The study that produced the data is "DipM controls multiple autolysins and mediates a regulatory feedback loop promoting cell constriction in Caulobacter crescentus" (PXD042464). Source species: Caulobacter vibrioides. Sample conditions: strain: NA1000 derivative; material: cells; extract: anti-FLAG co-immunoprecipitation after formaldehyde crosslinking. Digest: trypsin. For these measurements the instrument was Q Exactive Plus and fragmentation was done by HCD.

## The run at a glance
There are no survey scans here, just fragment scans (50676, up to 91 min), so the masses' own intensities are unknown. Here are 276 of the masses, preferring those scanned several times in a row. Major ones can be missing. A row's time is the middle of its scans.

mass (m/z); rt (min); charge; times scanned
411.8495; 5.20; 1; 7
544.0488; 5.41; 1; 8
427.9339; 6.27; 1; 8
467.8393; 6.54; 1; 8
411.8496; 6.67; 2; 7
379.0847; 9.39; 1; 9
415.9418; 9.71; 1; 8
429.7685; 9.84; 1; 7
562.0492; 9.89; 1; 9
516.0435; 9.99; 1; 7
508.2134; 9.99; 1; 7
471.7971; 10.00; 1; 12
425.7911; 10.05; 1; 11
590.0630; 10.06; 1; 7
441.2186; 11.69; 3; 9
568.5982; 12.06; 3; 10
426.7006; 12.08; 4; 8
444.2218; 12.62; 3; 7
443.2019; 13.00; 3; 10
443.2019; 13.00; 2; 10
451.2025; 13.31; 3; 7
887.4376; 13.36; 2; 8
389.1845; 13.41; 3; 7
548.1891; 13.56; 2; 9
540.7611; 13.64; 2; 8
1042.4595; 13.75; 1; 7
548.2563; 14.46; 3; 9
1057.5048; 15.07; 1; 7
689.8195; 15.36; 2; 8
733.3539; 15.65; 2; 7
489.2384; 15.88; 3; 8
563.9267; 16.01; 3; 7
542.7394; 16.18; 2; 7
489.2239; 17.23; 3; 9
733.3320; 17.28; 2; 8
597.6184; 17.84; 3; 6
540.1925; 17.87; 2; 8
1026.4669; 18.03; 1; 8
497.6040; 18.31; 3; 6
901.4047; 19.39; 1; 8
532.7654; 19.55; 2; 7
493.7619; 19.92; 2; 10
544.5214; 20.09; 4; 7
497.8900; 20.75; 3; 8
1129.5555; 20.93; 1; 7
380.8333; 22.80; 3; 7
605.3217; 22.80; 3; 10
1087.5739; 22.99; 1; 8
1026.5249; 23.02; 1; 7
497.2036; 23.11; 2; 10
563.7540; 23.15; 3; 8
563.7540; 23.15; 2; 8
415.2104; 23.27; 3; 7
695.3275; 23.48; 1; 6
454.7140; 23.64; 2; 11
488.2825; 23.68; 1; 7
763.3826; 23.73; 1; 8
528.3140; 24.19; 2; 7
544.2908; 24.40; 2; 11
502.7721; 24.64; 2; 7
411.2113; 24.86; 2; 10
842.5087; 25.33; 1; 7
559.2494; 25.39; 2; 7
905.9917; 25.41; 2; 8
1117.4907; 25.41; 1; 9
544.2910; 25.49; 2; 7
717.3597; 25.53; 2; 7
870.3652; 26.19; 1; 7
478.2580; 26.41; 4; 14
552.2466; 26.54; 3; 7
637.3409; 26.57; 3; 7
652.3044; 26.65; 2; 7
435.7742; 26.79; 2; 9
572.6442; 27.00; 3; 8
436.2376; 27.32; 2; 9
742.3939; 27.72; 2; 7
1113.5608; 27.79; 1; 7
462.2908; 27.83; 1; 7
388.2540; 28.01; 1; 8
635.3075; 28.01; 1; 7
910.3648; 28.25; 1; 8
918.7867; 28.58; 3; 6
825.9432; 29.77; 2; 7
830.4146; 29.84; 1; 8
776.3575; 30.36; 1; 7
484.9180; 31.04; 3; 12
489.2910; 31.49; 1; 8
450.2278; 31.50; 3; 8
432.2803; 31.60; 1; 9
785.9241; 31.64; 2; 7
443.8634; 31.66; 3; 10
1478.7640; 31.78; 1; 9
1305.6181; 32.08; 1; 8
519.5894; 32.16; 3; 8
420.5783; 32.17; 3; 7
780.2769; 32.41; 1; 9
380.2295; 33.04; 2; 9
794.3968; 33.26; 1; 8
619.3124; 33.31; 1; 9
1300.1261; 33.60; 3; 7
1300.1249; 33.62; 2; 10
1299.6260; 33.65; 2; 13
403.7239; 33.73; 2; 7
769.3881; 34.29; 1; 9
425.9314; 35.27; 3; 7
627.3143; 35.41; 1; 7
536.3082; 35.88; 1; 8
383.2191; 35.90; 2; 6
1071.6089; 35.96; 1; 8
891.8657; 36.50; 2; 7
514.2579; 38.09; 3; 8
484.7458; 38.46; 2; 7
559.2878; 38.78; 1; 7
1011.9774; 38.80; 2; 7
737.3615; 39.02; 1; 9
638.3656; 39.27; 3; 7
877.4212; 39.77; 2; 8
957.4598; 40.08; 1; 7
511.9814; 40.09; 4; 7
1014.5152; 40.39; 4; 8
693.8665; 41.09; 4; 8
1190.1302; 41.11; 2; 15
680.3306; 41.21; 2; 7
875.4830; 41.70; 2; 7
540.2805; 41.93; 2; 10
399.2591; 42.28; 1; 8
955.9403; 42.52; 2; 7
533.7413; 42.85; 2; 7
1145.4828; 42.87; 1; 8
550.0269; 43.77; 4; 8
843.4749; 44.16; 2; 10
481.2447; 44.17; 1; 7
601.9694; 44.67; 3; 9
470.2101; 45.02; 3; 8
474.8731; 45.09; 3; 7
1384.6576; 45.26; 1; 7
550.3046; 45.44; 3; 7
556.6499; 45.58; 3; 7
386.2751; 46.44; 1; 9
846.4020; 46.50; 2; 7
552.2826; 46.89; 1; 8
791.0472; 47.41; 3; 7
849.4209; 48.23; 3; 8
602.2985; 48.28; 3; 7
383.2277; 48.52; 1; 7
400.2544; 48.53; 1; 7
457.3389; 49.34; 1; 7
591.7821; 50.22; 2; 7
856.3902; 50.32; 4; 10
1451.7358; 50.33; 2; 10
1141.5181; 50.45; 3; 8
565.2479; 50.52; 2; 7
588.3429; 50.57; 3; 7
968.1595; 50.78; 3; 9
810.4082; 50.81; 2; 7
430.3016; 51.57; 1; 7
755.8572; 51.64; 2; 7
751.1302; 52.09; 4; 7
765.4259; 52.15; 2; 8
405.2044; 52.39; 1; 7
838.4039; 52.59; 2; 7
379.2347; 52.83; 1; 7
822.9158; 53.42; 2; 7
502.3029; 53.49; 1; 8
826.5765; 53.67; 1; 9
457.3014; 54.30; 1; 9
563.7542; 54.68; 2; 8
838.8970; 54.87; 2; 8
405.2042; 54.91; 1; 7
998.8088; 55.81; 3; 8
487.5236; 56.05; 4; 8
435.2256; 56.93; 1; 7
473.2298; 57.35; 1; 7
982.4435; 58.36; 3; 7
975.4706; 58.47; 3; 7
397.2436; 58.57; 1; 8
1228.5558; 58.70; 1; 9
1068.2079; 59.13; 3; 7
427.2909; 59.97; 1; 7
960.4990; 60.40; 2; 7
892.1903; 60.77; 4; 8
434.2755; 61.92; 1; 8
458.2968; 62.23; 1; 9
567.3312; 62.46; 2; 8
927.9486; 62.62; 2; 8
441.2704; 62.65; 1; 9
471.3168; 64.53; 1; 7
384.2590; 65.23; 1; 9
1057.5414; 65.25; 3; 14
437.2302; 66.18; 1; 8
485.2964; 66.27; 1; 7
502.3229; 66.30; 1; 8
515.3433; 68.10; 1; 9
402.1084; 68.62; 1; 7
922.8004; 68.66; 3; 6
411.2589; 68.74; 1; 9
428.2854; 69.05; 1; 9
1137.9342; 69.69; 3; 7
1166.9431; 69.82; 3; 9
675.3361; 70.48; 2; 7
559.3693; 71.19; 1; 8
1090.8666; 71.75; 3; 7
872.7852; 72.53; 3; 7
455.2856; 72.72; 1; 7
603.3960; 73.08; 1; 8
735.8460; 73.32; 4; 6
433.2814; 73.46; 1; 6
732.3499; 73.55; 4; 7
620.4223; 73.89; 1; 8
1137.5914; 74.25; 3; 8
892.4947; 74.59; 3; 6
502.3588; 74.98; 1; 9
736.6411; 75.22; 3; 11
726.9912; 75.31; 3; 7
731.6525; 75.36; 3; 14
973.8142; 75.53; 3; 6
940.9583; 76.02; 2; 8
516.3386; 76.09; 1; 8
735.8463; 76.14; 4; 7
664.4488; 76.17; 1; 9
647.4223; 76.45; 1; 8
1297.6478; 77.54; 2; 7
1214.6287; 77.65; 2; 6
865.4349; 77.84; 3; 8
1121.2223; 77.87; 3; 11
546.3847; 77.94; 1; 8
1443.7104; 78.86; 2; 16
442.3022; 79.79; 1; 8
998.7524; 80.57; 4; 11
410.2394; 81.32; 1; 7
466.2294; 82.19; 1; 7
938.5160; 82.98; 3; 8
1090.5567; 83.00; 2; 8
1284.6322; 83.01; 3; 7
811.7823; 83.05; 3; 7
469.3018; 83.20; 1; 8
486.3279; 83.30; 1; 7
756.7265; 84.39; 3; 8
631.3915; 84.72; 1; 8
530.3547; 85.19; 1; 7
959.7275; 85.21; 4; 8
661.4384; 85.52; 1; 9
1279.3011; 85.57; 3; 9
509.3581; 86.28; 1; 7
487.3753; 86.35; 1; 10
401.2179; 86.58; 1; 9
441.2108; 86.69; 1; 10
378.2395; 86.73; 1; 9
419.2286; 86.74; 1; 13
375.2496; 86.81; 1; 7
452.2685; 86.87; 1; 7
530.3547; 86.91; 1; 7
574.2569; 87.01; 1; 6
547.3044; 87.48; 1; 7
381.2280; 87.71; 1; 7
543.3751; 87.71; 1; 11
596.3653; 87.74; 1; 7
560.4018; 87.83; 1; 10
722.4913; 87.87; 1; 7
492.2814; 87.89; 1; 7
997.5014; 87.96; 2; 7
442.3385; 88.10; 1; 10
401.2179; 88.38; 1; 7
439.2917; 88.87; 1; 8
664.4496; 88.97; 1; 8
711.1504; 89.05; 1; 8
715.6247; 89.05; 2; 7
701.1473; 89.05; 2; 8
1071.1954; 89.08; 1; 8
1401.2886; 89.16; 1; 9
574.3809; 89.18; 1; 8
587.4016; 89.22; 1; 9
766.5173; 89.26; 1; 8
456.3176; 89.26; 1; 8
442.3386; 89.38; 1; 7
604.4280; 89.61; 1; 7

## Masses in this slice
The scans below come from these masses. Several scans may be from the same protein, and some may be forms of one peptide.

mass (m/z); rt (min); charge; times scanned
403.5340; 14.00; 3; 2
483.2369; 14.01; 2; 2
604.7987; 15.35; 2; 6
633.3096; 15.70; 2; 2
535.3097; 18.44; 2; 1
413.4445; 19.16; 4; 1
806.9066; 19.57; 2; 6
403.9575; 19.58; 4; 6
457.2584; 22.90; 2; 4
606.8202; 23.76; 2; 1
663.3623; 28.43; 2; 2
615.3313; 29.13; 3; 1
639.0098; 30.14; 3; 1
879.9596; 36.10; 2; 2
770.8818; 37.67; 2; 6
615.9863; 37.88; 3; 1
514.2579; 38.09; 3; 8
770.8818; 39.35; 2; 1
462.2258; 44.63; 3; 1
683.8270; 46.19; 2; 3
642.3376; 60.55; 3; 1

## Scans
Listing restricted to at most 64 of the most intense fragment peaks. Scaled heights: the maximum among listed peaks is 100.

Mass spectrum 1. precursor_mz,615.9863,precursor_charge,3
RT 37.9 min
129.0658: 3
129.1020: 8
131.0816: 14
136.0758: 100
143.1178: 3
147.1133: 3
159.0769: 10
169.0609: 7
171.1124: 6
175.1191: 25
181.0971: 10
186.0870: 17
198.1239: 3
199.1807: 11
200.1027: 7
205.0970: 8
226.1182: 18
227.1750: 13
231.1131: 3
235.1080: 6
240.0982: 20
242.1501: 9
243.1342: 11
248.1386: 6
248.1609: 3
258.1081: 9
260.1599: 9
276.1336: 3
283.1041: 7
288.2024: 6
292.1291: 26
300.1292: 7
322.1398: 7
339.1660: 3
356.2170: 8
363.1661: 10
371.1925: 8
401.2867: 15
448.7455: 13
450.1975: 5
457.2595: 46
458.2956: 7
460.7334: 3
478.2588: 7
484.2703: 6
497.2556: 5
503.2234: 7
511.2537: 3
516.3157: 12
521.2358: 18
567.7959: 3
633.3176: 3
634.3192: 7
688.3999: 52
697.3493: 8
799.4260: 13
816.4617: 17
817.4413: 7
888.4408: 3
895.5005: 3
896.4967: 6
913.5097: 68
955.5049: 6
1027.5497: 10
Interpreted peaks: 175.1191 [y1 +R], 288.2024 [y2 +I], 401.2867 [y3 +L], 516.3157 [y4 +D], 688.3999 [y6 +AT], 816.4617 [y7 +Q], 913.5097 [y8 +P], 457.2595 [y8++], 1027.5497 [y9 +N], 159.0769 [b2 +SA], 322.1398 [b3 +Y], 450.1975 [b4 +Q], 521.2358 [b5 +A], 634.3192 [b6 +I], 799.4260 [y7-NH3], 895.5005 [y8-H2O], 448.7455 [y8-NH3++], 503.2234 [b5-H2O], 131.0816 [a2], 143.1178 [internal IG-CO], 171.1124 [internal IG], 186.0870 [internal GQ], 198.1239 [internal PQ-CO], 199.1807 [internal LI-CO], 200.1027 [internal QA], 226.1182 [internal PQ], 227.1750 [internal LI], 235.1080 [internal AY], 242.1501 [internal AIG], 292.1291 [internal YQ], 300.1292 [internal GQN], 363.1661 [internal AYQ], 136.0758 [Y immonium]
Proposed peptide: SAYQAIGQNPQATDLIR
Confidence: 99%
From: Soluble lytic murein transglycosylase SdpA (sdpA, A0A0H3C7P1)

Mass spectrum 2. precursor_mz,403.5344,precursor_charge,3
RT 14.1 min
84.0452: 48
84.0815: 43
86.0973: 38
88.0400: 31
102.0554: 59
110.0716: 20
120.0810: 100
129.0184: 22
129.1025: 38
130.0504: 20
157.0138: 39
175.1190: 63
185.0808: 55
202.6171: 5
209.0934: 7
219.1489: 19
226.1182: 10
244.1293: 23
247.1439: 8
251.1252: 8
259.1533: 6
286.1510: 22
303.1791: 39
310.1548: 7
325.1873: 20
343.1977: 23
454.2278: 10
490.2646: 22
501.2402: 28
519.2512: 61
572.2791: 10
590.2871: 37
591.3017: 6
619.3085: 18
Interpreted peaks: 175.1190 [y1 +R], 303.1791 [y2 +Q], 202.6171 [y3++ +T], 519.2512 [y4 +D], 590.2871 [y5 +A], 244.1293 [b2 +DK], 343.1977 [b3 +V], 490.2646 [b4 +F], 619.3085 [b5 +E], 310.1548 [b5++], 286.1510 [y2-NH3], 501.2402 [y4-H2O], 251.1252 [y4-H2O++], 572.2791 [y5-H2O], 226.1182 [b2-H2O], 325.1873 [b3-H2O], 88.0400 [a1], 219.1489 [internal VF-CO], 247.1439 [internal VF], 84.0452 [E-H2O immonium], 84.0815 [K-NH3 immonium], 102.0554 [E immonium], 120.0810 [F immonium]
Proposed peptide: DKVFEADTQR
Confidence: 99%
From: Soluble lytic murein transglycosylase SdpA (sdpA, A0A0H3C7P1)

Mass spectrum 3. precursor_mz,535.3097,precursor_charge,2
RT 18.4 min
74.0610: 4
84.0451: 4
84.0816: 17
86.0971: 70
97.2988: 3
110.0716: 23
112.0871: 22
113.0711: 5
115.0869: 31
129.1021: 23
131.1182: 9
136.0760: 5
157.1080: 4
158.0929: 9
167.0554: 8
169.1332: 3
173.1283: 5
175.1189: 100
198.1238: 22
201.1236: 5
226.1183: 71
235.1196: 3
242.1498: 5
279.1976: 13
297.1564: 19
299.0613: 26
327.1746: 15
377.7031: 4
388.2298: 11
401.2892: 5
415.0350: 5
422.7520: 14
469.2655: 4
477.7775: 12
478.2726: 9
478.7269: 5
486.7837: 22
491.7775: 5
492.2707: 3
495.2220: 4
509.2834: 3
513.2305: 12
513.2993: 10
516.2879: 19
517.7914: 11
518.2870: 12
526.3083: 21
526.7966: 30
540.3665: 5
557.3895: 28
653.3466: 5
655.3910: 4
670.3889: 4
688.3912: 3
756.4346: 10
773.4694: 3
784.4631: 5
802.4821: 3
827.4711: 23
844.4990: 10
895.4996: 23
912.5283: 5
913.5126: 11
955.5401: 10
Interpreted peaks: 175.1189 [y1 +R], 557.3895 [y4 +LIR], 279.1976 [y4++], 773.4694 [y6 +TD], 844.4990 [y7 +A], 422.7520 [y7++], 486.7837 [y8++ +Q], 226.1183 [b2 +PQ], 297.1564 [b3 +A], 513.2305 [b5 +TD], 895.4996 [b8 +LIR], 157.1080 [y1-H2O], 158.0929 [y1-NH3], 540.3665 [y4-NH3], 655.3910 [y5-NH3], 756.4346 [y6-NH3], 827.4711 [y7-NH3], 955.5401 [y8-NH3], 477.7775 [y8-H2O++], 478.2726 [y8-NH3++], 495.2220 [b5-H2O], 198.1238 [a2], 526.3083 [prec-H2O++], 526.7966 [prec-NH3++], 74.0610 [T immonium], 84.0451 [Q-NH3 immonium], 86.0971 [L/I immonium], 112.0871 [R-NH3 immonium]
Proposed peptide: PQATDLIRR
Confidence: 98%
From: Soluble lytic murein transglycosylase SdpA (sdpA, A0A0H3C7P1)

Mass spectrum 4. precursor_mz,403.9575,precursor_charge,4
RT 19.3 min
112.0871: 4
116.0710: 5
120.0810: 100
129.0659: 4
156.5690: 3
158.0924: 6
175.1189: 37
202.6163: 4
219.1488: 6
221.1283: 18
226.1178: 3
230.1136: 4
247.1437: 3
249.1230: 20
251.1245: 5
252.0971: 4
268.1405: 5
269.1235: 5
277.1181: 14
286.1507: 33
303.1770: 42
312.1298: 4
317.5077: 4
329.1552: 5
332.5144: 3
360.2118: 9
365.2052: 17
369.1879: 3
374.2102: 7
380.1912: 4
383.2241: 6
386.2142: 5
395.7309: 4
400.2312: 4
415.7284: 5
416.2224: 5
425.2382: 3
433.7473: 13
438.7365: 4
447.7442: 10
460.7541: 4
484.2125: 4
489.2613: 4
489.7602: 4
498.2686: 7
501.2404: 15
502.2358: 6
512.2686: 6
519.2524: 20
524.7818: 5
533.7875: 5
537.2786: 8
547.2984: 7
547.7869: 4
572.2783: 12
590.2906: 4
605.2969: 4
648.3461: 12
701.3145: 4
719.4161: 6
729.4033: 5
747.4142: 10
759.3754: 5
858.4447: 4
Compared with scan 2, the neutral mass is about 404.22 Da heavier. Recurring here: scan 2's y1, y2, y3++, y4 and y5. Moved by the same mass, divided by the ion's charge: that scan's b2 to 648.3461 (b5 here), b3 to 747.4142 (b6 here), b5++ to 512.2686 (b8++ here).
Interpreted peaks: 175.1189 [y1 +R], 303.1770 [y2 +Q], 202.6163 [y3++ +T], 519.2524 [y4 +D], 590.2906 [y5 +A], 249.1230 [b2 +TF], 648.3461 [b5 +RDK], 747.4142 [b6 +V], 374.2102 [b6++], 447.7442 [b7++ +F], 512.2686 [b8++ +E], 547.7869 [b9++ +A], 605.2969 [b10++ +D], 158.0924 [y1-NH3], 286.1507 [y2-NH3], 386.2142 [y3-H2O], 501.2404 [y4-H2O], 251.1245 [y4-H2O++], 572.2783 [y5-H2O], 701.3145 [y6-H2O], 502.2358 [b4-H2O], 729.4033 [b6-H2O], 365.2052 [b6-H2O++], 438.7365 [b7-H2O++], 221.1283 [a2], 719.4161 [a6], 219.1488 [internal VF-CO], 230.1136 [internal TQ], 247.1437 [internal VF], 277.1181 [internal FE], 400.2312 [internal RDK], 547.2984 [internal FRDK], 112.0871 [R-NH3 immonium], 120.0810 [F immonium]
Proposed peptide: TFRDKVFEADTQR
Confidence: 99%
From: Soluble lytic murein transglycosylase SdpA (sdpA, A0A0H3C7P1)

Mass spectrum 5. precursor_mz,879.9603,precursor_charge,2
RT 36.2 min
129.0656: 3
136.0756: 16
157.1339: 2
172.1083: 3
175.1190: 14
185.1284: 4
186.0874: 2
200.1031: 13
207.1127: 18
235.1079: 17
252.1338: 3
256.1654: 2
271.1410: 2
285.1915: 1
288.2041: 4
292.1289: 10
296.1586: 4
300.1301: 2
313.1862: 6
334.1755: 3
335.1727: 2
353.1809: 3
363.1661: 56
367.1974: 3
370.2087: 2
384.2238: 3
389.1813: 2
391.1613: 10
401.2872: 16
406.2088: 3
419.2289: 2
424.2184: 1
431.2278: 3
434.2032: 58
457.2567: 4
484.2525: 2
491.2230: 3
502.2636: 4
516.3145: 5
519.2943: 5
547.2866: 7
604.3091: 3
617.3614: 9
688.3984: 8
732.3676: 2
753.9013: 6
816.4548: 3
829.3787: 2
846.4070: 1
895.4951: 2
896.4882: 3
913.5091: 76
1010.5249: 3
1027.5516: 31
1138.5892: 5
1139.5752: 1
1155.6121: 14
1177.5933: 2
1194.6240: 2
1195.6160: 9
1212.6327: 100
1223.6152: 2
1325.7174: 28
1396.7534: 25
Compared with scan 1, the neutral mass is about 87.03 Da lighter. Recurring here: that scan's y2, y3, y4, y6, y7, y8, y8++ and y9. Shifted by that mass: that scan's b3 to 235.1079 (b2 here), b4 to 363.1661 (b3 here), b5 to 434.2032 (b4 here), b6 to 547.2866 (b5 here).
Interpreted peaks: 175.1190 [y1 +R], 288.2041 [y2 +I], 401.2872 [y3 +L], 516.3145 [y4 +D], 617.3614 [y5 +T], 688.3984 [y6 +A], 816.4548 [y7 +Q], 913.5091 [y8 +P], 457.2567 [y8++], 1027.5516 [y9 +N], 1155.6121 [y10 +Q], 1212.6327 [y11 +G], 1325.7174 [y12 +I], 1396.7534 [y13 +A], 235.1079 [b2 +AY], 363.1661 [b3 +Q], 434.2032 [b4 +A], 547.2866 [b5 +I], 604.3091 [b6 +G], 732.3676 [b7 +Q], 846.4070 [b8 +N], 895.4951 [y8-H2O], 896.4882 [y8-NH3], 1010.5249 [y9-NH3], 1138.5892 [y10-NH3], 1194.6240 [y11-H2O], 1195.6160 [y11-NH3], 753.9013 [y14-H2O++], 829.3787 [b8-NH3], 207.1127 [a2], 335.1727 [a3], 406.2088 [a4], 519.2943 [a5], 157.1339 [internal AI-CO], 172.1083 [internal QA-CO], 185.1284 [internal AI], 186.0874 [internal GQ], 200.1031 [internal QA], 292.1289 [internal YQ], 300.1301 [internal GQN], 313.1862 [internal QAI], 370.2087 [internal QAIG], 136.0756 [Y immonium]
Proposed peptide: AYQAIGQNPQATDLIR
Confidence: 99%
From: Soluble lytic murein transglycosylase SdpA (sdpA, A0A0H3C7P1)

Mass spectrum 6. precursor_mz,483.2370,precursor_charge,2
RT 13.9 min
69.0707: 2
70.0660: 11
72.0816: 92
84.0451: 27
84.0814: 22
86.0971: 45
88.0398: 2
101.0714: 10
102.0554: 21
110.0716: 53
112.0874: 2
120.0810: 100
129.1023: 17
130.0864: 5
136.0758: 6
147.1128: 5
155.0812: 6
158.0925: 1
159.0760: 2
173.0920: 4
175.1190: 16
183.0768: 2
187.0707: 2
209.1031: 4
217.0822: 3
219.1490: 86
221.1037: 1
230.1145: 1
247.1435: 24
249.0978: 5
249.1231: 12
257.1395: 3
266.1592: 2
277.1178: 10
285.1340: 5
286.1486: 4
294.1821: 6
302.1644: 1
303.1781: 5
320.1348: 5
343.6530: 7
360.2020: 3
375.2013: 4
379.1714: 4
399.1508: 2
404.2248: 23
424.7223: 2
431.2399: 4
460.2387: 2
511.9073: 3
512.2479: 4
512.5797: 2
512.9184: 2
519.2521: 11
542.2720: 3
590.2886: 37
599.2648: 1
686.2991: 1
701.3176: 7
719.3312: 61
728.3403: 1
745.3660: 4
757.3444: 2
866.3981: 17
Against scan 2, the neutral mass is about 243.12 Da lighter. Shared peaks include that scan's y1, y2, y4 and y5. Moved by the same mass: that scan's b4 to 247.1435 (b2 here).
Interpreted peaks: 175.1190 [y1 +R], 303.1781 [y2 +Q], 404.2248 [y3 +T], 519.2521 [y4 +D], 590.2886 [y5 +A], 719.3312 [y6 +E], 866.3981 [y7 +F], 247.1435 [b2 +VF], 158.0925 [y1-NH3], 286.1486 [y2-NH3], 701.3176 [y6-H2O], 219.1490 [a2], 159.0760 [internal AD-CO], 187.0707 [internal AD], 217.0822 [internal DT], 230.1145 [internal TQ], 249.1231 [internal FE-CO], 277.1178 [internal FE], 72.0816 [V immonium], 84.0451 [E-H2O immonium], 88.0398 [D immonium], 101.0714 [Q immonium], 102.0554 [E immonium], 112.0874 [R-NH3 immonium], 120.0810 [F immonium]
Proposed peptide: VFEADTQR
Confidence: 99%
From: Soluble lytic murein transglycosylase SdpA (sdpA, A0A0H3C7P1)

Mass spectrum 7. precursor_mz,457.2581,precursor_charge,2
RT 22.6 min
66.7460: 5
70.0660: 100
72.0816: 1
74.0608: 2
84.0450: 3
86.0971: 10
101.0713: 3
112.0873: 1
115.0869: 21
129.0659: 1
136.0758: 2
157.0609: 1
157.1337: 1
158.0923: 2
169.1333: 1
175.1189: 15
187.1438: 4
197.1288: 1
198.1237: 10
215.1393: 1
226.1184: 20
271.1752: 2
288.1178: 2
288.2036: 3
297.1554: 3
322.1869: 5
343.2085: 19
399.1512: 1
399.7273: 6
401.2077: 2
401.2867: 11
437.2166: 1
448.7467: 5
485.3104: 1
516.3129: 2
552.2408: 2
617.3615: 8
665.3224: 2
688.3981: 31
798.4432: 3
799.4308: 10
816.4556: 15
Compared with scan 3, the neutral mass is about 156.10 Da lighter. Shared peaks include scan 3's b2, b3 and y1. Shifted by that mass: scan 3's y4 to 401.2867 (y3 here), y6 to 617.3615 (y5 here), y7 to 688.3981 (y6 here).
Interpreted peaks: 175.1189 [y1 +R], 288.2036 [y2 +I], 401.2867 [y3 +L], 516.3129 [y4 +D], 617.3615 [y5 +T], 688.3981 [y6 +A], 816.4556 [y7 +Q], 226.1184 [b2 +PQ], 297.1554 [b3 +A], 158.0923 [y1-NH3], 271.1752 [y2-NH3], 798.4432 [y7-H2O], 799.4308 [y7-NH3], 399.7273 [y7-H2O++], 198.1237 [a2], 448.7467 [prec-NH3++], 288.1178 [internal ATD], 70.0660 [P immonium], 74.0608 [T immonium], 84.0450 [Q-NH3 immonium], 86.0971 [L/I immonium], 101.0713 [Q immonium], 112.0873 [R-NH3 immonium]
Proposed peptide: PQATDLIR
Confidence: 99%
From: Soluble lytic murein transglycosylase SdpA (sdpA, A0A0H3C7P1)

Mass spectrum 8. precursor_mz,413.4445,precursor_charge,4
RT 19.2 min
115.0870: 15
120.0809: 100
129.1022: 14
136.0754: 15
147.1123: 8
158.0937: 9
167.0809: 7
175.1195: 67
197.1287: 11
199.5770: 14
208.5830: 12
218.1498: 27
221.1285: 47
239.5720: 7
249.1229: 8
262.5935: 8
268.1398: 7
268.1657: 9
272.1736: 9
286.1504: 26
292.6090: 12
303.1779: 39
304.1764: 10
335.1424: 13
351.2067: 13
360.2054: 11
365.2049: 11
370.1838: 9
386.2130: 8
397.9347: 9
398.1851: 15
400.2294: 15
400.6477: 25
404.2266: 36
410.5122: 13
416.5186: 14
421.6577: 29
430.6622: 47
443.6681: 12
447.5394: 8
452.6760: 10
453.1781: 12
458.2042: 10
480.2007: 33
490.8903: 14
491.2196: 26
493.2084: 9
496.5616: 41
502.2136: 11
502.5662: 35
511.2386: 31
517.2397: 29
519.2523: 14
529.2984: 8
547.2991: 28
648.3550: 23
Compared with scan 4, this peptide measures about 37.95 Da heavier. Shared peaks include that scan's b2, b5, y1, y2 and y4.
Interpreted peaks: 175.1195 [y1 +R], 303.1779 [y2 +Q], 404.2266 [y3 +T], 519.2523 [y4 +D], 452.6760 [y7++ +FE[Cation:Ca]A], 502.2136 [y8++ +V], 517.2397 [y12+++], 249.1229 [b2 +TF], 648.3550 [b5 +RDK], 416.5186 [b10+++], 158.0937 [y1-NH3], 286.1504 [y2-NH3], 386.2130 [y3-H2O], 443.6681 [y7-H2O++], 493.2084 [y8-H2O++], 365.2049 [b6-H2O++], 221.1285 [a2], 304.1764 [internal FR], 400.2294 [internal RDK], 547.2991 [internal FRDK], 120.0809 [F immonium]
Proposed peptide: TFRDKVFEADTQR with a calcium ion in place of two protons (+37.947 Da); the site is not settled
Confidence: 90%
From: Soluble lytic murein transglycosylase SdpA (sdpA, A0A0H3C7P1)

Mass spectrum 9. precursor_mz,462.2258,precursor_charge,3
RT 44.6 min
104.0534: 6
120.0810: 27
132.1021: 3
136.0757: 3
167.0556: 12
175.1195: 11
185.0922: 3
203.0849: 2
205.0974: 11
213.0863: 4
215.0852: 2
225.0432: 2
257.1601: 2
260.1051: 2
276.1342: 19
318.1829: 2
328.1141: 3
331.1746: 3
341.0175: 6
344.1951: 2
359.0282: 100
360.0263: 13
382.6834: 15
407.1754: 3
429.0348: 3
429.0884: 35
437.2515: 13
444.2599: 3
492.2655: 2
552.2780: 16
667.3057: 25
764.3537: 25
Interpreted peaks: 175.1195 [y1 +R], 437.2515 [y3 +YV], 552.2780 [y4 +D], 667.3057 [y5 +D], 764.3537 [y6 +P], 382.6834 [y6++], 205.0974 [b2 +FG], 276.1342 [b3 +A], 407.1754 [b4 +M], 257.1601 [y2-NH3], 185.0922 [internal PD-CO], 203.0849 [internal AM], 213.0863 [internal PD], 260.1051 [internal GAM], 328.1141 [internal PDD], 104.0534 [M immonium], 120.0810 [F immonium], 136.0757 [Y immonium]
Proposed peptide: FGAMLTPDDYVR
Confidence: 99%
From: Soluble lytic murein transglycosylase SdpA (sdpA, A0A0H3C7P1)

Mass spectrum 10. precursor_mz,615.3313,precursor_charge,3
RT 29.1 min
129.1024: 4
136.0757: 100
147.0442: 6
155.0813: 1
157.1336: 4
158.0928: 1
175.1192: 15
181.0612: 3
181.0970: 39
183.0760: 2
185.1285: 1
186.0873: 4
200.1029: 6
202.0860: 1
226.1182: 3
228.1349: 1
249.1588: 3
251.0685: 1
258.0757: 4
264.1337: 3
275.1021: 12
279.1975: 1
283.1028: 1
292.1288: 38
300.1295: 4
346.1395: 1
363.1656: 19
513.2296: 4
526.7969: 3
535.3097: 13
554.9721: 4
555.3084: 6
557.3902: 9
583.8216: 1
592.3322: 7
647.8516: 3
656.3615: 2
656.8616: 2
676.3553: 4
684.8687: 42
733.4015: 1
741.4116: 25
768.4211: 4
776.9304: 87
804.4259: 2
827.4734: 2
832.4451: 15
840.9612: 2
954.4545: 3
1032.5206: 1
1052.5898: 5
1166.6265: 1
Relative to scan 3, this peptide measures about 774.37 Da heavier. Recurring here: that scan's y1, y4 and y4++.
Interpreted peaks: 175.1192 [y1 +R], 557.3902 [y4 +LIR], 279.1975 [y4++], 535.3097 [y9++], 592.3322 [y10++ +N], 656.3615 [y11++ +Q], 684.8687 [y12++ +G], 741.4116 [y13++ +I], 776.9304 [y14++ +A], 840.9612 [y15++ +Q], 292.1288 [b2 +YQ], 363.1656 [b3 +A], 158.0928 [y1-NH3], 827.4734 [y7-NH3], 1052.5898 [y9-NH3], 526.7969 [y9-NH3++], 1166.6265 [y10-NH3], 583.8216 [y10-NH3++], 647.8516 [y11-NH3++], 676.3553 [y12-NH3++], 768.4211 [y14-NH3++], 832.4451 [y15-NH3++], 275.1021 [b2-NH3], 346.1395 [b3-NH3], 264.1337 [a2], 157.1336 [internal AI-CO], 185.1285 [internal AI], 186.0873 [internal GQ], 200.1029 [internal QA], 226.1182 [internal PQ], 300.1295 [internal GQN], 513.2296 [internal PQATD], 136.0757 [Y immonium], 656.8616 [y11++ isotope]
Proposed peptide: YQAIGQNPQATDLIRR
Confidence: 99%
From: Soluble lytic murein transglycosylase SdpA (sdpA, A0A0H3C7P1)

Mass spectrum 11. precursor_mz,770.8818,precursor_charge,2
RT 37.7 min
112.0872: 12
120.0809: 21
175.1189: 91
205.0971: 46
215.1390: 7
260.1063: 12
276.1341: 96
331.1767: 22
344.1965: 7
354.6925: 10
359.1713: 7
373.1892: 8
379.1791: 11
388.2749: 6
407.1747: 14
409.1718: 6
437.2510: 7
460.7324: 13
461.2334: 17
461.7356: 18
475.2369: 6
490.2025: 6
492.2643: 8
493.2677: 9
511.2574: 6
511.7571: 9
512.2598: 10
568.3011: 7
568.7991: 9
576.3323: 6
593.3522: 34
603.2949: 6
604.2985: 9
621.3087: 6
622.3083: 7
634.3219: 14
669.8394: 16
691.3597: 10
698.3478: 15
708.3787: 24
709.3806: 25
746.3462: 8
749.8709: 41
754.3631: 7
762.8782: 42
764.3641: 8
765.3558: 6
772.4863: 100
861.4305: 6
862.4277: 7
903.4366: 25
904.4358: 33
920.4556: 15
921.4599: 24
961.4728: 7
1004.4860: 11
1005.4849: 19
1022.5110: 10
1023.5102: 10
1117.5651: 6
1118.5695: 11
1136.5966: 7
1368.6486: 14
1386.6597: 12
Relative to scan 9, the neutral mass is about 156.09 Da heavier. Recurring here: that scan's b2, b3, b4 and y1. Moved by the same mass, divided by the ion's charge: that scan's y3 to 593.3522 (y4 here), y4 to 708.3787 (y5 here), y6 to 920.4556 (y7 here), y6++ to 460.7324 (y7++ here).
Interpreted peaks: 175.1189 [y1 +R], 593.3522 [y4 +YVR], 708.3787 [y5 +D], 920.4556 [y7 +PD], 460.7324 [y7++], 511.2574 [y8++ +T], 205.0971 [b2 +FG], 276.1341 [b3 +A], 407.1747 [b4 +M], 621.3087 [b6 +LT], 903.4366 [y7-NH3], 1004.4860 [y8-NH3], 1117.5651 [y9-NH3], 603.2949 [b6-H2O], 379.1791 [a4], 260.1063 [internal GAM], 373.1892 [internal GAML], 746.3462 [internal PDDYVR], 112.0872 [R-NH3 immonium], 120.0809 [F immonium]
Proposed peptide: FGAMLTPDDYVRR
Confidence: 99%
From: Soluble lytic murein transglycosylase SdpA (sdpA, A0A0H3C7P1)

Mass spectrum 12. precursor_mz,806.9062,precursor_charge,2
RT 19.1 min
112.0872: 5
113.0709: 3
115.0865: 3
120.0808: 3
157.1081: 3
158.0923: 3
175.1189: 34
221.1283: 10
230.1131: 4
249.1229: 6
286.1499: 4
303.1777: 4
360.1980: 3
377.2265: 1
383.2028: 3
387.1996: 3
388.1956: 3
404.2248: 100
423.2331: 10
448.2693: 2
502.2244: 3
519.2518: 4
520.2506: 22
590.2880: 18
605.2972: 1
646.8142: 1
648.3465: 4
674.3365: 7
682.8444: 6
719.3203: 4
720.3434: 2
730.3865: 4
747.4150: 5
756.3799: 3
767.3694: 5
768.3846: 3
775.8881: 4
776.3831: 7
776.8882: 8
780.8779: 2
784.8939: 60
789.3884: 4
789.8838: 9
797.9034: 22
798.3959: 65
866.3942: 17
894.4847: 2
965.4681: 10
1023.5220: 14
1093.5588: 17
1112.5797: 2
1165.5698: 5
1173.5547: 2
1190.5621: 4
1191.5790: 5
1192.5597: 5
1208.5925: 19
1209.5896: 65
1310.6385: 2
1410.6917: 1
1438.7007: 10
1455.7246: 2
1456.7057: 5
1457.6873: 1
The same neutral mass as scan 4, in a different charge state and at about the same time. Shared peaks include that scan's b2, b5, b6, b10++, y1, y2, y4 and y5.
Interpreted peaks: 175.1189 [y1 +R], 303.1777 [y2 +Q], 404.2248 [y3 +T], 519.2518 [y4 +D], 590.2880 [y5 +A], 866.3942 [y7 +FE], 965.4681 [y8 +V], 1093.5588 [y9 +K], 1208.5925 [y10 +D], 682.8444 [y11++ +R], 756.3799 [y12++ +F], 249.1229 [b2 +TF], 520.2506 [b4 +RD], 648.3465 [b5 +K], 747.4150 [b6 +V], 894.4847 [b7 +F], 1023.5220 [b8 +E], 1209.5896 [b10 +AD], 605.2972 [b10++], 1310.6385 [b11 +T], 1438.7007 [b12 +Q], 157.1081 [y1-H2O], 158.0923 [y1-NH3], 286.1499 [y2-NH3], 387.1996 [y3-NH3], 502.2244 [y4-NH3], 674.3365 [y11-NH3++], 388.1956 [b3-NH3], 730.3865 [b6-NH3], 1191.5790 [b10-H2O], 1192.5597 [b10-NH3], 646.8142 [b11-H2O++], 221.1283 [a2], 377.2265 [a3], 1410.6917 [a12], 797.9034 [prec-H2O++], 798.3959 [prec-NH3++], 230.1131 [internal TQ], 112.0872 [R-NH3 immonium], 120.0808 [F immonium]
Proposed peptide: TFRDKVFEADTQR
Confidence: 99%
From: Soluble lytic murein transglycosylase SdpA (sdpA, A0A0H3C7P1)

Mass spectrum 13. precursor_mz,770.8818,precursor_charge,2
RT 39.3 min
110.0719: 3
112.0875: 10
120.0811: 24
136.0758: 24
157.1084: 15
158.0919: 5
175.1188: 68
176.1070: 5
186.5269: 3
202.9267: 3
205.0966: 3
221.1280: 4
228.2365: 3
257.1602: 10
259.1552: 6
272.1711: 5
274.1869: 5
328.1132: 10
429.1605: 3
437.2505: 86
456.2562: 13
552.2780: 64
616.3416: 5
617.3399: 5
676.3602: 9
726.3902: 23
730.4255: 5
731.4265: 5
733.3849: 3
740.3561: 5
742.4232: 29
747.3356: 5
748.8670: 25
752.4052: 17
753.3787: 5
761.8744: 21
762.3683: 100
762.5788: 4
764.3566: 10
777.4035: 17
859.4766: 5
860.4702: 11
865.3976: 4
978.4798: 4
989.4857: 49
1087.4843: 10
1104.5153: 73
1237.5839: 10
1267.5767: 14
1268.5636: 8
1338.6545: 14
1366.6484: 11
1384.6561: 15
Against scan 9, this peptide measures about 156.09 Da heavier. Shared peaks include scan 9's y1, y3, y4 and y6.
Interpreted peaks: 175.1188 [y1 +R], 274.1869 [y2 +V], 437.2505 [y3 +Y], 552.2780 [y4 +D], 764.3566 [y6 +PD], 865.3976 [y7 +T], 978.4798 [y8 +L], 1237.5839 [y11 +GAM], 1384.6561 [y12 +F], 676.3602 [b6], 777.4035 [b7 +T], 989.4857 [b9 +PD], 1104.5153 [b10 +D], 1267.5767 [b11 +Y], 1366.6484 [b12 +V], 157.1084 [y1-H2O], 158.0919 [y1-NH3], 257.1602 [y2-NH3], 747.3356 [y6-NH3], 1087.4843 [b10-NH3], 1338.6545 [a12], 761.8744 [prec-H2O++], 762.3683 [prec-NH3++], 205.0966 [internal FG], 328.1132 [internal PDD], 429.1605 [internal TPDD], 112.0875 [R-NH3 immonium], 120.0811 [F immonium], 136.0758 [Y immonium]
Proposed peptide: RFGAMLTPDDYVR
Confidence: 99%
From: Soluble lytic murein transglycosylase SdpA (sdpA, A0A0H3C7P1)

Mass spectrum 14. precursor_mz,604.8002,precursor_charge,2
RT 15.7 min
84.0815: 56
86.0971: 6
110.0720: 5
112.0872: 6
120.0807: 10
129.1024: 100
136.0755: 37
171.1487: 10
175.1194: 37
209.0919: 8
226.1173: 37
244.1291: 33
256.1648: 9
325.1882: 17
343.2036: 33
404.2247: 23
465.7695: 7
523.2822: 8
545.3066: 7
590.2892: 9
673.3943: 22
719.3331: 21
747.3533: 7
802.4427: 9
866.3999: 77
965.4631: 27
The same neutral mass as scan 2, at another charge, but 2 min later. Shared peaks include that scan's b2, y1 and y5.
Interpreted peaks: 175.1194 [y1 +R], 404.2247 [y3 +TQ], 590.2892 [y5 +AD], 719.3331 [y6 +E], 866.3999 [y7 +F], 965.4631 [y8 +V], 244.1291 [b2 +DK], 226.1173 [b2-H2O], 325.1882 [b3-H2O], 84.0815 [K-NH3 immonium], 112.0872 [R-NH3 immonium], 120.0807 [F immonium]
Proposed peptide: DKVFEADTQR
Confidence: 99%
From: Soluble lytic murein transglycosylase SdpA (sdpA, A0A0H3C7P1)

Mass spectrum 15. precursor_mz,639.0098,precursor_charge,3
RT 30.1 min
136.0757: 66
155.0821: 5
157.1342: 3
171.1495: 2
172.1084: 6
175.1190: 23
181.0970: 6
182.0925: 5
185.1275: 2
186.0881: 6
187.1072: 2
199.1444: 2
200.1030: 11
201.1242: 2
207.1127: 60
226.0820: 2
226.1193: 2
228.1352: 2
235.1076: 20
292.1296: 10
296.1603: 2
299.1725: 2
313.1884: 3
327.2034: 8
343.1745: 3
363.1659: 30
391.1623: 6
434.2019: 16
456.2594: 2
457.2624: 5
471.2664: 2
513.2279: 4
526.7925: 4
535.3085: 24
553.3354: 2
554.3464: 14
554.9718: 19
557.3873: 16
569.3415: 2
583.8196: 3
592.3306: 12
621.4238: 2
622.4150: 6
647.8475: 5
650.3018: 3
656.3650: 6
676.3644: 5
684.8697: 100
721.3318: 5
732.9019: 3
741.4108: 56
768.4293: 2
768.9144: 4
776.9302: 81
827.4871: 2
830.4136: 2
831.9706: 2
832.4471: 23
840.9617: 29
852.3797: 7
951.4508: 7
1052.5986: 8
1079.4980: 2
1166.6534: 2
Relative to scan 10, this peptide measures about 71.04 Da heavier. Shared peaks include scan 10's y4, y9++, y10++, y11++, y12++, y13++, y14++ and y15++. Shifted by that mass: scan 10's b2 to 363.1659 (b3 here), b3 to 434.2019 (b4 here).
Interpreted peaks: 175.1190 [y1 +R], 557.3873 [y4 +LIR], 535.3085 [y9++], 592.3306 [y10++ +N], 656.3650 [y11++ +Q], 684.8697 [y12++ +G], 741.4108 [y13++ +I], 776.9302 [y14++ +A], 840.9617 [y15++ +Q], 235.1076 [b2 +AY], 363.1659 [b3 +Q], 434.2019 [b4 +A], 526.7925 [y9-NH3++], 583.8196 [y10-NH3++], 647.8475 [y11-NH3++], 732.9019 [y13-NH3++], 832.4471 [y15-NH3++], 207.1127 [a2], 157.1342 [internal AI-CO], 172.1084 [internal QA-CO], 185.1275 [internal AI], 186.0881 [internal GQ], 200.1030 [internal QA], 226.1193 [internal PQ], 292.1296 [internal YQ], 299.1725 [internal IGQ], 313.1884 [internal QAI], 513.2279 [internal PQATD], 136.0757 [Y immonium]
Proposed peptide: AYQAIGQNPQATDLIRR
Confidence: 99%
From: Soluble lytic murein transglycosylase SdpA (sdpA, A0A0H3C7P1)

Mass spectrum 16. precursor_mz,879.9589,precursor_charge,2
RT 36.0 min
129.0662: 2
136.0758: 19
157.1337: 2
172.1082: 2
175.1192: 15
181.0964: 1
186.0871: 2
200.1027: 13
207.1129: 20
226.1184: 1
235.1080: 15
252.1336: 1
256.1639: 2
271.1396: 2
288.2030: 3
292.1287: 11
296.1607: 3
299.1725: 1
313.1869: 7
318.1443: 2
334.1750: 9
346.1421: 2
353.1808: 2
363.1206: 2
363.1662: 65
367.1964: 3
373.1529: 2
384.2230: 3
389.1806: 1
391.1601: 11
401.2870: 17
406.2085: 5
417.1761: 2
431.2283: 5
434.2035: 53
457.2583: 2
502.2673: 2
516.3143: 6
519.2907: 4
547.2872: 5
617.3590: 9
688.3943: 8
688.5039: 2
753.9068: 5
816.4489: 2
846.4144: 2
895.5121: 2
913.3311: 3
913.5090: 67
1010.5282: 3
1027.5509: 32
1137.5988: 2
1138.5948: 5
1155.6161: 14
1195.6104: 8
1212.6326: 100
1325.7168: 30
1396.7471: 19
Same precursor as scan 5 and at about the same time. Shared peaks include that scan's y6, y8, y8++, y9, y10, y11, y12 and y13.
Interpreted peaks: 175.1192 [y1 +R], 288.2030 [y2 +I], 401.2870 [y3 +L], 516.3143 [y4 +D], 617.3590 [y5 +T], 688.3943 [y6 +A], 913.5090 [y8 +PQ], 457.2583 [y8++], 1027.5509 [y9 +N], 1155.6161 [y10 +Q], 1212.6326 [y11 +G], 1325.7168 [y12 +I], 1396.7471 [y13 +A], 235.1080 [b2 +AY], 363.1662 [b3 +Q], 434.2035 [b4 +A], 547.2872 [b5 +I], 846.4144 [b8 +GQN], 1010.5282 [y9-NH3], 1137.5988 [y10-H2O], 1138.5948 [y10-NH3], 1195.6104 [y11-NH3], 753.9068 [y14-H2O++], 346.1421 [b3-NH3], 417.1761 [b4-NH3], 207.1129 [a2], 406.2085 [a4], 519.2907 [a5], 172.1082 [internal QA-CO], 186.0871 [internal GQ], 200.1027 [internal QA], 226.1184 [internal PQ], 292.1287 [internal YQ], 299.1725 [internal IGQ], 313.1869 [internal QAI], 136.0758 [Y immonium]
Proposed peptide: AYQAIGQNPQATDLIR
Confidence: 99%
From: Soluble lytic murein transglycosylase SdpA (sdpA, A0A0H3C7P1)

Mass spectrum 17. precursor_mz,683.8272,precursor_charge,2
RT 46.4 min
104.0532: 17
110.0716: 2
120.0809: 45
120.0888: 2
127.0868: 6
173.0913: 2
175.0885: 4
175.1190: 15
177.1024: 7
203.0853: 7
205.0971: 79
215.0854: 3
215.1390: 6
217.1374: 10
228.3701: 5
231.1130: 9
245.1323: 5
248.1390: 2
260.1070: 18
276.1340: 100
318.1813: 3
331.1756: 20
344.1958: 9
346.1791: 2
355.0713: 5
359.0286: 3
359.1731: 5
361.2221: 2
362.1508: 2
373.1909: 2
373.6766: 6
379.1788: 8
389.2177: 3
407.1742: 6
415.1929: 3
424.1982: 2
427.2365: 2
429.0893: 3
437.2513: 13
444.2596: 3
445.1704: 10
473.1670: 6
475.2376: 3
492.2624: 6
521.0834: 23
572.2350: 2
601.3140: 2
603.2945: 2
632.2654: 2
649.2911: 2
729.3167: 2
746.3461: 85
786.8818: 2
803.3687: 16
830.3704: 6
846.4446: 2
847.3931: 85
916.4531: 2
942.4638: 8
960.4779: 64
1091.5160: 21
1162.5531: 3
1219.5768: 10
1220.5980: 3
Interpreted peaks: 175.1190 [y1 +R], 437.2513 [y3 +YV], 649.2911 [y5 +D[Dehydrated]D], 746.3461 [y6 +P], 373.6766 [y6++], 847.3931 [y7 +T], 424.1982 [y7++], 960.4779 [y8 +L], 1091.5160 [y9 +M], 1162.5531 [y10 +A], 1219.5768 [y11 +G], 205.0971 [b2 +FG], 276.1340 [b3 +A], 407.1742 [b4 +M], 632.2654 [y5-NH3], 729.3167 [y6-NH3], 830.3704 [y7-NH3], 415.1929 [y7-H2O++], 942.4638 [y8-H2O], 603.2945 [b6-H2O], 177.1024 [a2], 248.1390 [a3], 379.1788 [a4], 175.0885 [internal AM-CO], 203.0853 [internal AM], 215.1390 [internal LT], 217.1374 [internal ML-CO], 245.1323 [internal ML], 260.1070 [internal GAM], 346.1791 [internal MLT], 373.1909 [internal GAML], 473.1670 [internal PD[Dehydrated]DY], 572.2350 [internal PD[Dehydrated]DYV], 104.0532 [M immonium], 120.0809 [F immonium]
Proposed peptide: FGAMLTPD[Dehydrated]DYVR
Confidence: 45%
Could also be: FGAMLTPDD[Dehydrated]YVR, 45%
Too few site-determining ions to place the modification firmly.
From: Soluble lytic murein transglycosylase SdpA (sdpA, A0A0H3C7P1)

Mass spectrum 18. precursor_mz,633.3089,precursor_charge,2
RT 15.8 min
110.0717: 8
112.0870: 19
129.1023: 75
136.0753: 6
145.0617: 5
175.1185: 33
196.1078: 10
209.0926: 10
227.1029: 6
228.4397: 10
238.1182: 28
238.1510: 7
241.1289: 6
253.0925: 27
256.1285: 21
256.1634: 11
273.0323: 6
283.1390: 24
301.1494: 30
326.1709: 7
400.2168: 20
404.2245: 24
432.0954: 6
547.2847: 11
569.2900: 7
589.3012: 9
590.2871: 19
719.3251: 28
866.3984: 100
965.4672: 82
Against scan 14, the neutral mass is about 57.02 Da heavier. The peaks in common include scan 14's y1, y3, y5, y6, y7 and y8. Moved by the same mass: scan 14's b2 to 301.1494.
Interpreted peaks: 175.1185 [y1 +R], 404.2245 [y3 +TQ], 590.2871 [y5 +AD], 719.3251 [y6 +E], 866.3984 [y7 +F], 965.4672 [y8 +V], 301.1494 [b2 +[Carbamidomethyl]-DK], 400.2168 [b3 +V], 547.2847 [b4 +F], 283.1390 [b2-H2O], 145.0617 [a1], 112.0870 [R-NH3 immonium]
Proposed peptide: [Carbamidomethyl]-DKVFEADTQR
Confidence: 65%
Could also be: D[Carbamidomethyl]KVFEADTQR, 10%
Too few site-determining ions to place the modification firmly.
From: Soluble lytic murein transglycosylase SdpA (sdpA, A0A0H3C7P1), if the peptide is right

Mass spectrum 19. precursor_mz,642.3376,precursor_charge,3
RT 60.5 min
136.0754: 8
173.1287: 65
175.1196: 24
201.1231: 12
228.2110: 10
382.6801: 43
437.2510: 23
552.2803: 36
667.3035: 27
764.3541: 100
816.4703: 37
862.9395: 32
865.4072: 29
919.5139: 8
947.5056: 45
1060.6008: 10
Against scan 13, this peptide measures about 384.24 Da heavier. Recurring here: scan 13's y1, y3, y4, y6 and y7. Moved by the same mass: scan 13's b6 to 1060.6008 (b10 here).
Interpreted peaks: 175.1196 [y1 +R], 437.2510 [y3 +YV], 552.2803 [y4 +D], 667.3035 [y5 +D], 764.3541 [y6 +P], 382.6801 [y6++], 865.4072 [y7 +T], 862.9395 [y15++], 201.1231 [b2 +SL], 816.4703 [b8], 947.5056 [b9 +M], 1060.6008 [b10 +L], 173.1287 [a2], 919.5139 [a9], 136.0754 [Y immonium]
Proposed peptide: SLIARFGAMLTPDDYVR
Confidence: 99%
From: Soluble lytic murein transglycosylase SdpA (sdpA, A0A0H3C7P1)

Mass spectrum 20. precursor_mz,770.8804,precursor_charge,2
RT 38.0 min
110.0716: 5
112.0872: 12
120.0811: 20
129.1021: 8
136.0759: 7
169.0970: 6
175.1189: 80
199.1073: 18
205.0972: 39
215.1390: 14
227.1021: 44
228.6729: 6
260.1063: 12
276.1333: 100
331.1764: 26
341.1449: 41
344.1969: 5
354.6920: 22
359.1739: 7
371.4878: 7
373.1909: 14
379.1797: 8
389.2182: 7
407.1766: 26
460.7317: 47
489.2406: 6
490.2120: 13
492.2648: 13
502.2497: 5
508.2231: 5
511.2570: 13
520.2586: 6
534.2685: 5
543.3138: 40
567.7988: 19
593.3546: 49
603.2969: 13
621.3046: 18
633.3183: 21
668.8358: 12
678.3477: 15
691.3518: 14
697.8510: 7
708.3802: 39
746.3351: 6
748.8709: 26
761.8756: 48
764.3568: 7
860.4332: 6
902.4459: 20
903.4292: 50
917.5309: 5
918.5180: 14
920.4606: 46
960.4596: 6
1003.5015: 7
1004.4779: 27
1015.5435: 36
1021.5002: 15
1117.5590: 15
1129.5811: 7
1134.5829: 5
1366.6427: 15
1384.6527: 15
The same precursor as scan 11 and at about the same time. Shared peaks include that scan's b4, b6, y1, y4, y5, y7, y7++ and y8++.
Interpreted peaks: 175.1189 [y1 +R], 593.3546 [y4 +YVR], 708.3802 [y5 +D], 920.4606 [y7 +PD], 460.7317 [y7++], 1021.5002 [y8 +T], 511.2570 [y8++], 1134.5829 [y9 +L], 567.7988 [y9++], 633.3183 [y10++ +M], 668.8358 [y11++ +A], 205.0972 [b2 +FG], 276.1333 [b3 +A], 407.1766 [b4 +M], 520.2586 [b5 +L], 621.3046 [b6 +T], 1366.6427 [b12], 691.3518 [y5-NH3], 902.4459 [y7-H2O], 903.4292 [y7-NH3], 1003.5015 [y8-H2O], 1004.4779 [y8-NH3], 1117.5590 [y9-NH3], 502.2497 [b5-H2O], 603.2969 [b6-H2O], 379.1797 [a4], 492.2648 [a5], 761.8756 [prec-H2O++], 199.1073 [internal TP], 215.1390 [internal LT], 260.1063 [internal GAM], 373.1909 [internal GAML], 534.2685 [internal DYVR], 112.0872 [R-NH3 immonium], 120.0811 [F immonium], 136.0759 [Y immonium]
Proposed peptide: FGAMLTPDDYVRR
Confidence: 99%
From: Soluble lytic murein transglycosylase SdpA (sdpA, A0A0H3C7P1)

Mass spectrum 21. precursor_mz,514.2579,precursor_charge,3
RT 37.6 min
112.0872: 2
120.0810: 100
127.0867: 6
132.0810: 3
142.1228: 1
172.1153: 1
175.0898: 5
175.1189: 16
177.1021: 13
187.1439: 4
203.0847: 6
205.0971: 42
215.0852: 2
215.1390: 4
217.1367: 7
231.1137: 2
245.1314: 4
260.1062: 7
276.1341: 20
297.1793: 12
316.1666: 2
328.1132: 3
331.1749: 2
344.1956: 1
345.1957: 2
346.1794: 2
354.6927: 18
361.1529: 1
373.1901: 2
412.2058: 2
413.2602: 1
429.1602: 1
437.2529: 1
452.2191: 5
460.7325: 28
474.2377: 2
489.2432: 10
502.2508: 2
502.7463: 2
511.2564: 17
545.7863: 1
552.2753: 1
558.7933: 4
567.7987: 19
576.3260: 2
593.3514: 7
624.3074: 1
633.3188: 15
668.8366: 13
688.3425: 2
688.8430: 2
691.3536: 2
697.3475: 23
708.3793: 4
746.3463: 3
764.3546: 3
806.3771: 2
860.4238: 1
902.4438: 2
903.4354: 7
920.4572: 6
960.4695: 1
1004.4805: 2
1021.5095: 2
The same neutral mass as scan 11, at another charge and at about the same time. Recurring here: scan 11's b2, b3, y1, y4, y5, y7, y7++ and y8++.
Interpreted peaks: 175.1189 [y1 +R], 593.3514 [y4 +YVR], 297.1793 [y4++], 708.3793 [y5 +D], 354.6927 [y5++], 412.2058 [y6++ +D], 920.4572 [y7 +P], 460.7325 [y7++], 1021.5095 [y8 +T], 511.2564 [y8++], 567.7987 [y9++ +L], 633.3188 [y10++ +M], 668.8366 [y11++ +A], 697.3475 [y12++ +G], 205.0971 [b2 +FG], 276.1341 [b3 +A], 413.2602 [y3-NH3], 576.3260 [y4-NH3], 691.3536 [y5-NH3], 346.1794 [y5-NH3++], 806.3771 [y6-NH3], 902.4438 [y7-H2O], 903.4354 [y7-NH3], 452.2191 [y7-NH3++], 1004.4805 [y8-NH3], 502.7463 [y8-NH3++], 558.7933 [y9-H2O++], 624.3074 [y10-H2O++], 688.3425 [y12-H2O++], 502.2508 [b5-H2O], 177.1021 [a2], 175.0898 [internal AM-CO], 187.1439 [internal LT-CO], 203.0847 [internal AM], 215.1390 [internal LT], 217.1367 [internal ML-CO], 245.1314 [internal ML], 260.1062 [internal GAM], 316.1666 [internal AML], 328.1132 [internal PDD], 373.1901 [internal GAML], 429.1602 [internal TPDD], 746.3463 [internal PDDYVR], 112.0872 [R-NH3 immonium], 120.0810 [F immonium], 688.8430 [y12-H2O++ isotope]
Proposed peptide: FGAMLTPDDYVRR
Confidence: 99%
From: Soluble lytic murein transglycosylase SdpA (sdpA, A0A0H3C7P1)

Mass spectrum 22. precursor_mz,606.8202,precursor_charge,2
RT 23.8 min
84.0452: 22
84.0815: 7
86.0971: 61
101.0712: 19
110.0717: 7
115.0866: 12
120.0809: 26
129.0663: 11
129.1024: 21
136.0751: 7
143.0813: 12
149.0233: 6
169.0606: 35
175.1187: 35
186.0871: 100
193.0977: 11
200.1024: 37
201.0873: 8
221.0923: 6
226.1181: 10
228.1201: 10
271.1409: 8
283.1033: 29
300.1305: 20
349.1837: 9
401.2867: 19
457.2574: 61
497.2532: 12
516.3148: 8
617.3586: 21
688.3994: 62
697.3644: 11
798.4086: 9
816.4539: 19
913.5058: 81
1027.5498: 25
Compared with scan 7, the neutral mass is about 299.12 Da heavier. Shared peaks include scan 7's y1, y3, y4, y5, y6 and y7.
Interpreted peaks: 175.1187 [y1 +R], 401.2867 [y3 +LI], 516.3148 [y4 +D], 617.3586 [y5 +T], 688.3994 [y6 +A], 816.4539 [y7 +Q], 913.5058 [y8 +P], 457.2574 [y8++], 1027.5498 [y9 +N], 186.0871 [b2 +GQ], 300.1305 [b3 +N], 169.0606 [b2-NH3], 283.1033 [b3-NH3], 200.1024 [internal QA], 226.1181 [internal PQ], 84.0452 [Q-NH3 immonium], 86.0971 [L/I immonium], 101.0712 [Q immonium]
Proposed peptide: GQNPQATDLIR
Confidence: 99%
From: Soluble lytic murein transglycosylase SdpA (sdpA, A0A0H3C7P1)

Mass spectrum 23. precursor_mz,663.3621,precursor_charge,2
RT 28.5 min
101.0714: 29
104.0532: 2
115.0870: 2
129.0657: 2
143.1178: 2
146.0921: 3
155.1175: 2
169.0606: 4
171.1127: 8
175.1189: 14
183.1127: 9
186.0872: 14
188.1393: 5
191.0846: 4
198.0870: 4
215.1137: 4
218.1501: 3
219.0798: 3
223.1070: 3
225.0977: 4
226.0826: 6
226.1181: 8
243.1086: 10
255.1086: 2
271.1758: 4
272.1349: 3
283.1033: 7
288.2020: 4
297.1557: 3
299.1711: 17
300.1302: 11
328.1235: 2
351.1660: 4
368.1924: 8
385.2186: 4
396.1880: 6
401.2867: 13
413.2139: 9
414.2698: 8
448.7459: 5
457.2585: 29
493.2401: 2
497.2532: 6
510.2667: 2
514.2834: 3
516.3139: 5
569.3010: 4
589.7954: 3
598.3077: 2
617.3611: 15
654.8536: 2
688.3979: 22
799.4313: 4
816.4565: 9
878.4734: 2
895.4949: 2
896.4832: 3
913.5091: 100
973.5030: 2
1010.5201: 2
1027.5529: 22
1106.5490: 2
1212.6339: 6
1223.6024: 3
Against scan 22, the neutral mass is about 113.08 Da heavier. Recurring here: scan 22's y3, y4, y5, y6, y7, y8, y8++ and y9. Moved by the same mass: scan 22's b2 to 299.1711 (b3 here), b3 to 413.2139 (b4 here).
Interpreted peaks: 175.1189 [y1 +R], 288.2020 [y2 +I], 401.2867 [y3 +L], 516.3139 [y4 +D], 617.3611 [y5 +T], 688.3979 [y6 +A], 816.4565 [y7 +Q], 913.5091 [y8 +P], 457.2585 [y8++], 1027.5529 [y9 +N], 514.2834 [y9++], 1212.6339 [y11 +GQ], 171.1127 [b2 +IG], 299.1711 [b3 +Q], 413.2139 [b4 +N], 510.2667 [b5 +P], 799.4313 [y7-NH3], 895.4949 [y8-H2O], 896.4832 [y8-NH3], 448.7459 [y8-NH3++], 1010.5201 [y9-NH3], 569.3010 [y10-H2O++], 598.3077 [y11-NH3++], 396.1880 [b4-NH3], 493.2401 [b5-NH3], 143.1178 [a2], 271.1758 [a3], 385.2186 [a4], 654.8536 [prec-NH3++], 186.0872 [internal GQ], 215.1137 [internal QN-CO], 226.1181 [internal PQ], 243.1086 [internal QN], 297.1557 [internal PQA], 300.1302 [internal GQN], 101.0714 [Q immonium]
Proposed peptide: IGQNPQATDLIR
Confidence: 99%
From: Soluble lytic murein transglycosylase SdpA (sdpA, A0A0H3C7P1)

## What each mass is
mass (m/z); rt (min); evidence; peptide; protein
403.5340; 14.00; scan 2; DKVFEADTQR; sdpA
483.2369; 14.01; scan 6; VFEADTQR; sdpA
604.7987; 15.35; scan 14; DKVFEADTQR; sdpA
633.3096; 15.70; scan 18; [Carbamidomethyl]-DKVFEADTQR (uncertain); sdpA, if the peptide is right
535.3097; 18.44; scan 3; PQATDLIRR; sdpA
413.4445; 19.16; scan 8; TFRDKVFEADTQR with a calcium ion in place of two protons (+37.947 Da) (unlocalised); sdpA
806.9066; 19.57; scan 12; TFRDKVFEADTQR; sdpA
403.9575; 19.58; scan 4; TFRDKVFEADTQR; sdpA
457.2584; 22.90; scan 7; PQATDLIR; sdpA
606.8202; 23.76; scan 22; GQNPQATDLIR; sdpA
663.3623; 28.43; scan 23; IGQNPQATDLIR; sdpA
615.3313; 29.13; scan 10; YQAIGQNPQATDLIRR; sdpA
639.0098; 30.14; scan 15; AYQAIGQNPQATDLIRR; sdpA
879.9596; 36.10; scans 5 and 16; AYQAIGQNPQATDLIR; sdpA
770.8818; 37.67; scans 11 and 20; FGAMLTPDDYVRR; sdpA
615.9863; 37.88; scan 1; SAYQAIGQNPQATDLIR; sdpA
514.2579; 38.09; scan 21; FGAMLTPDDYVRR; sdpA
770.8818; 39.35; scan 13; RFGAMLTPDDYVR; sdpA
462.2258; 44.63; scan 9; FGAMLTPDDYVR; sdpA
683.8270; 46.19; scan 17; FGAMLTPD[Dehydrated]DYVR (site uncertain); sdpA
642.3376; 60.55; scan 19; SLIARFGAMLTPDDYVR; sdpA

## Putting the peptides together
- Scans 1, 2, 3, 4, 5, 6, 7, 8, 9, 10, 11, 12, 13, 14, 15, 16, 17, 19, 20, 21, 22 and 23: 15 peptides of Soluble lytic murein transglycosylase SdpA (sdpA, A0A0H3C7P1). These scans cover residues 161-209 of its 699 residues. Scan 18 may belong here too.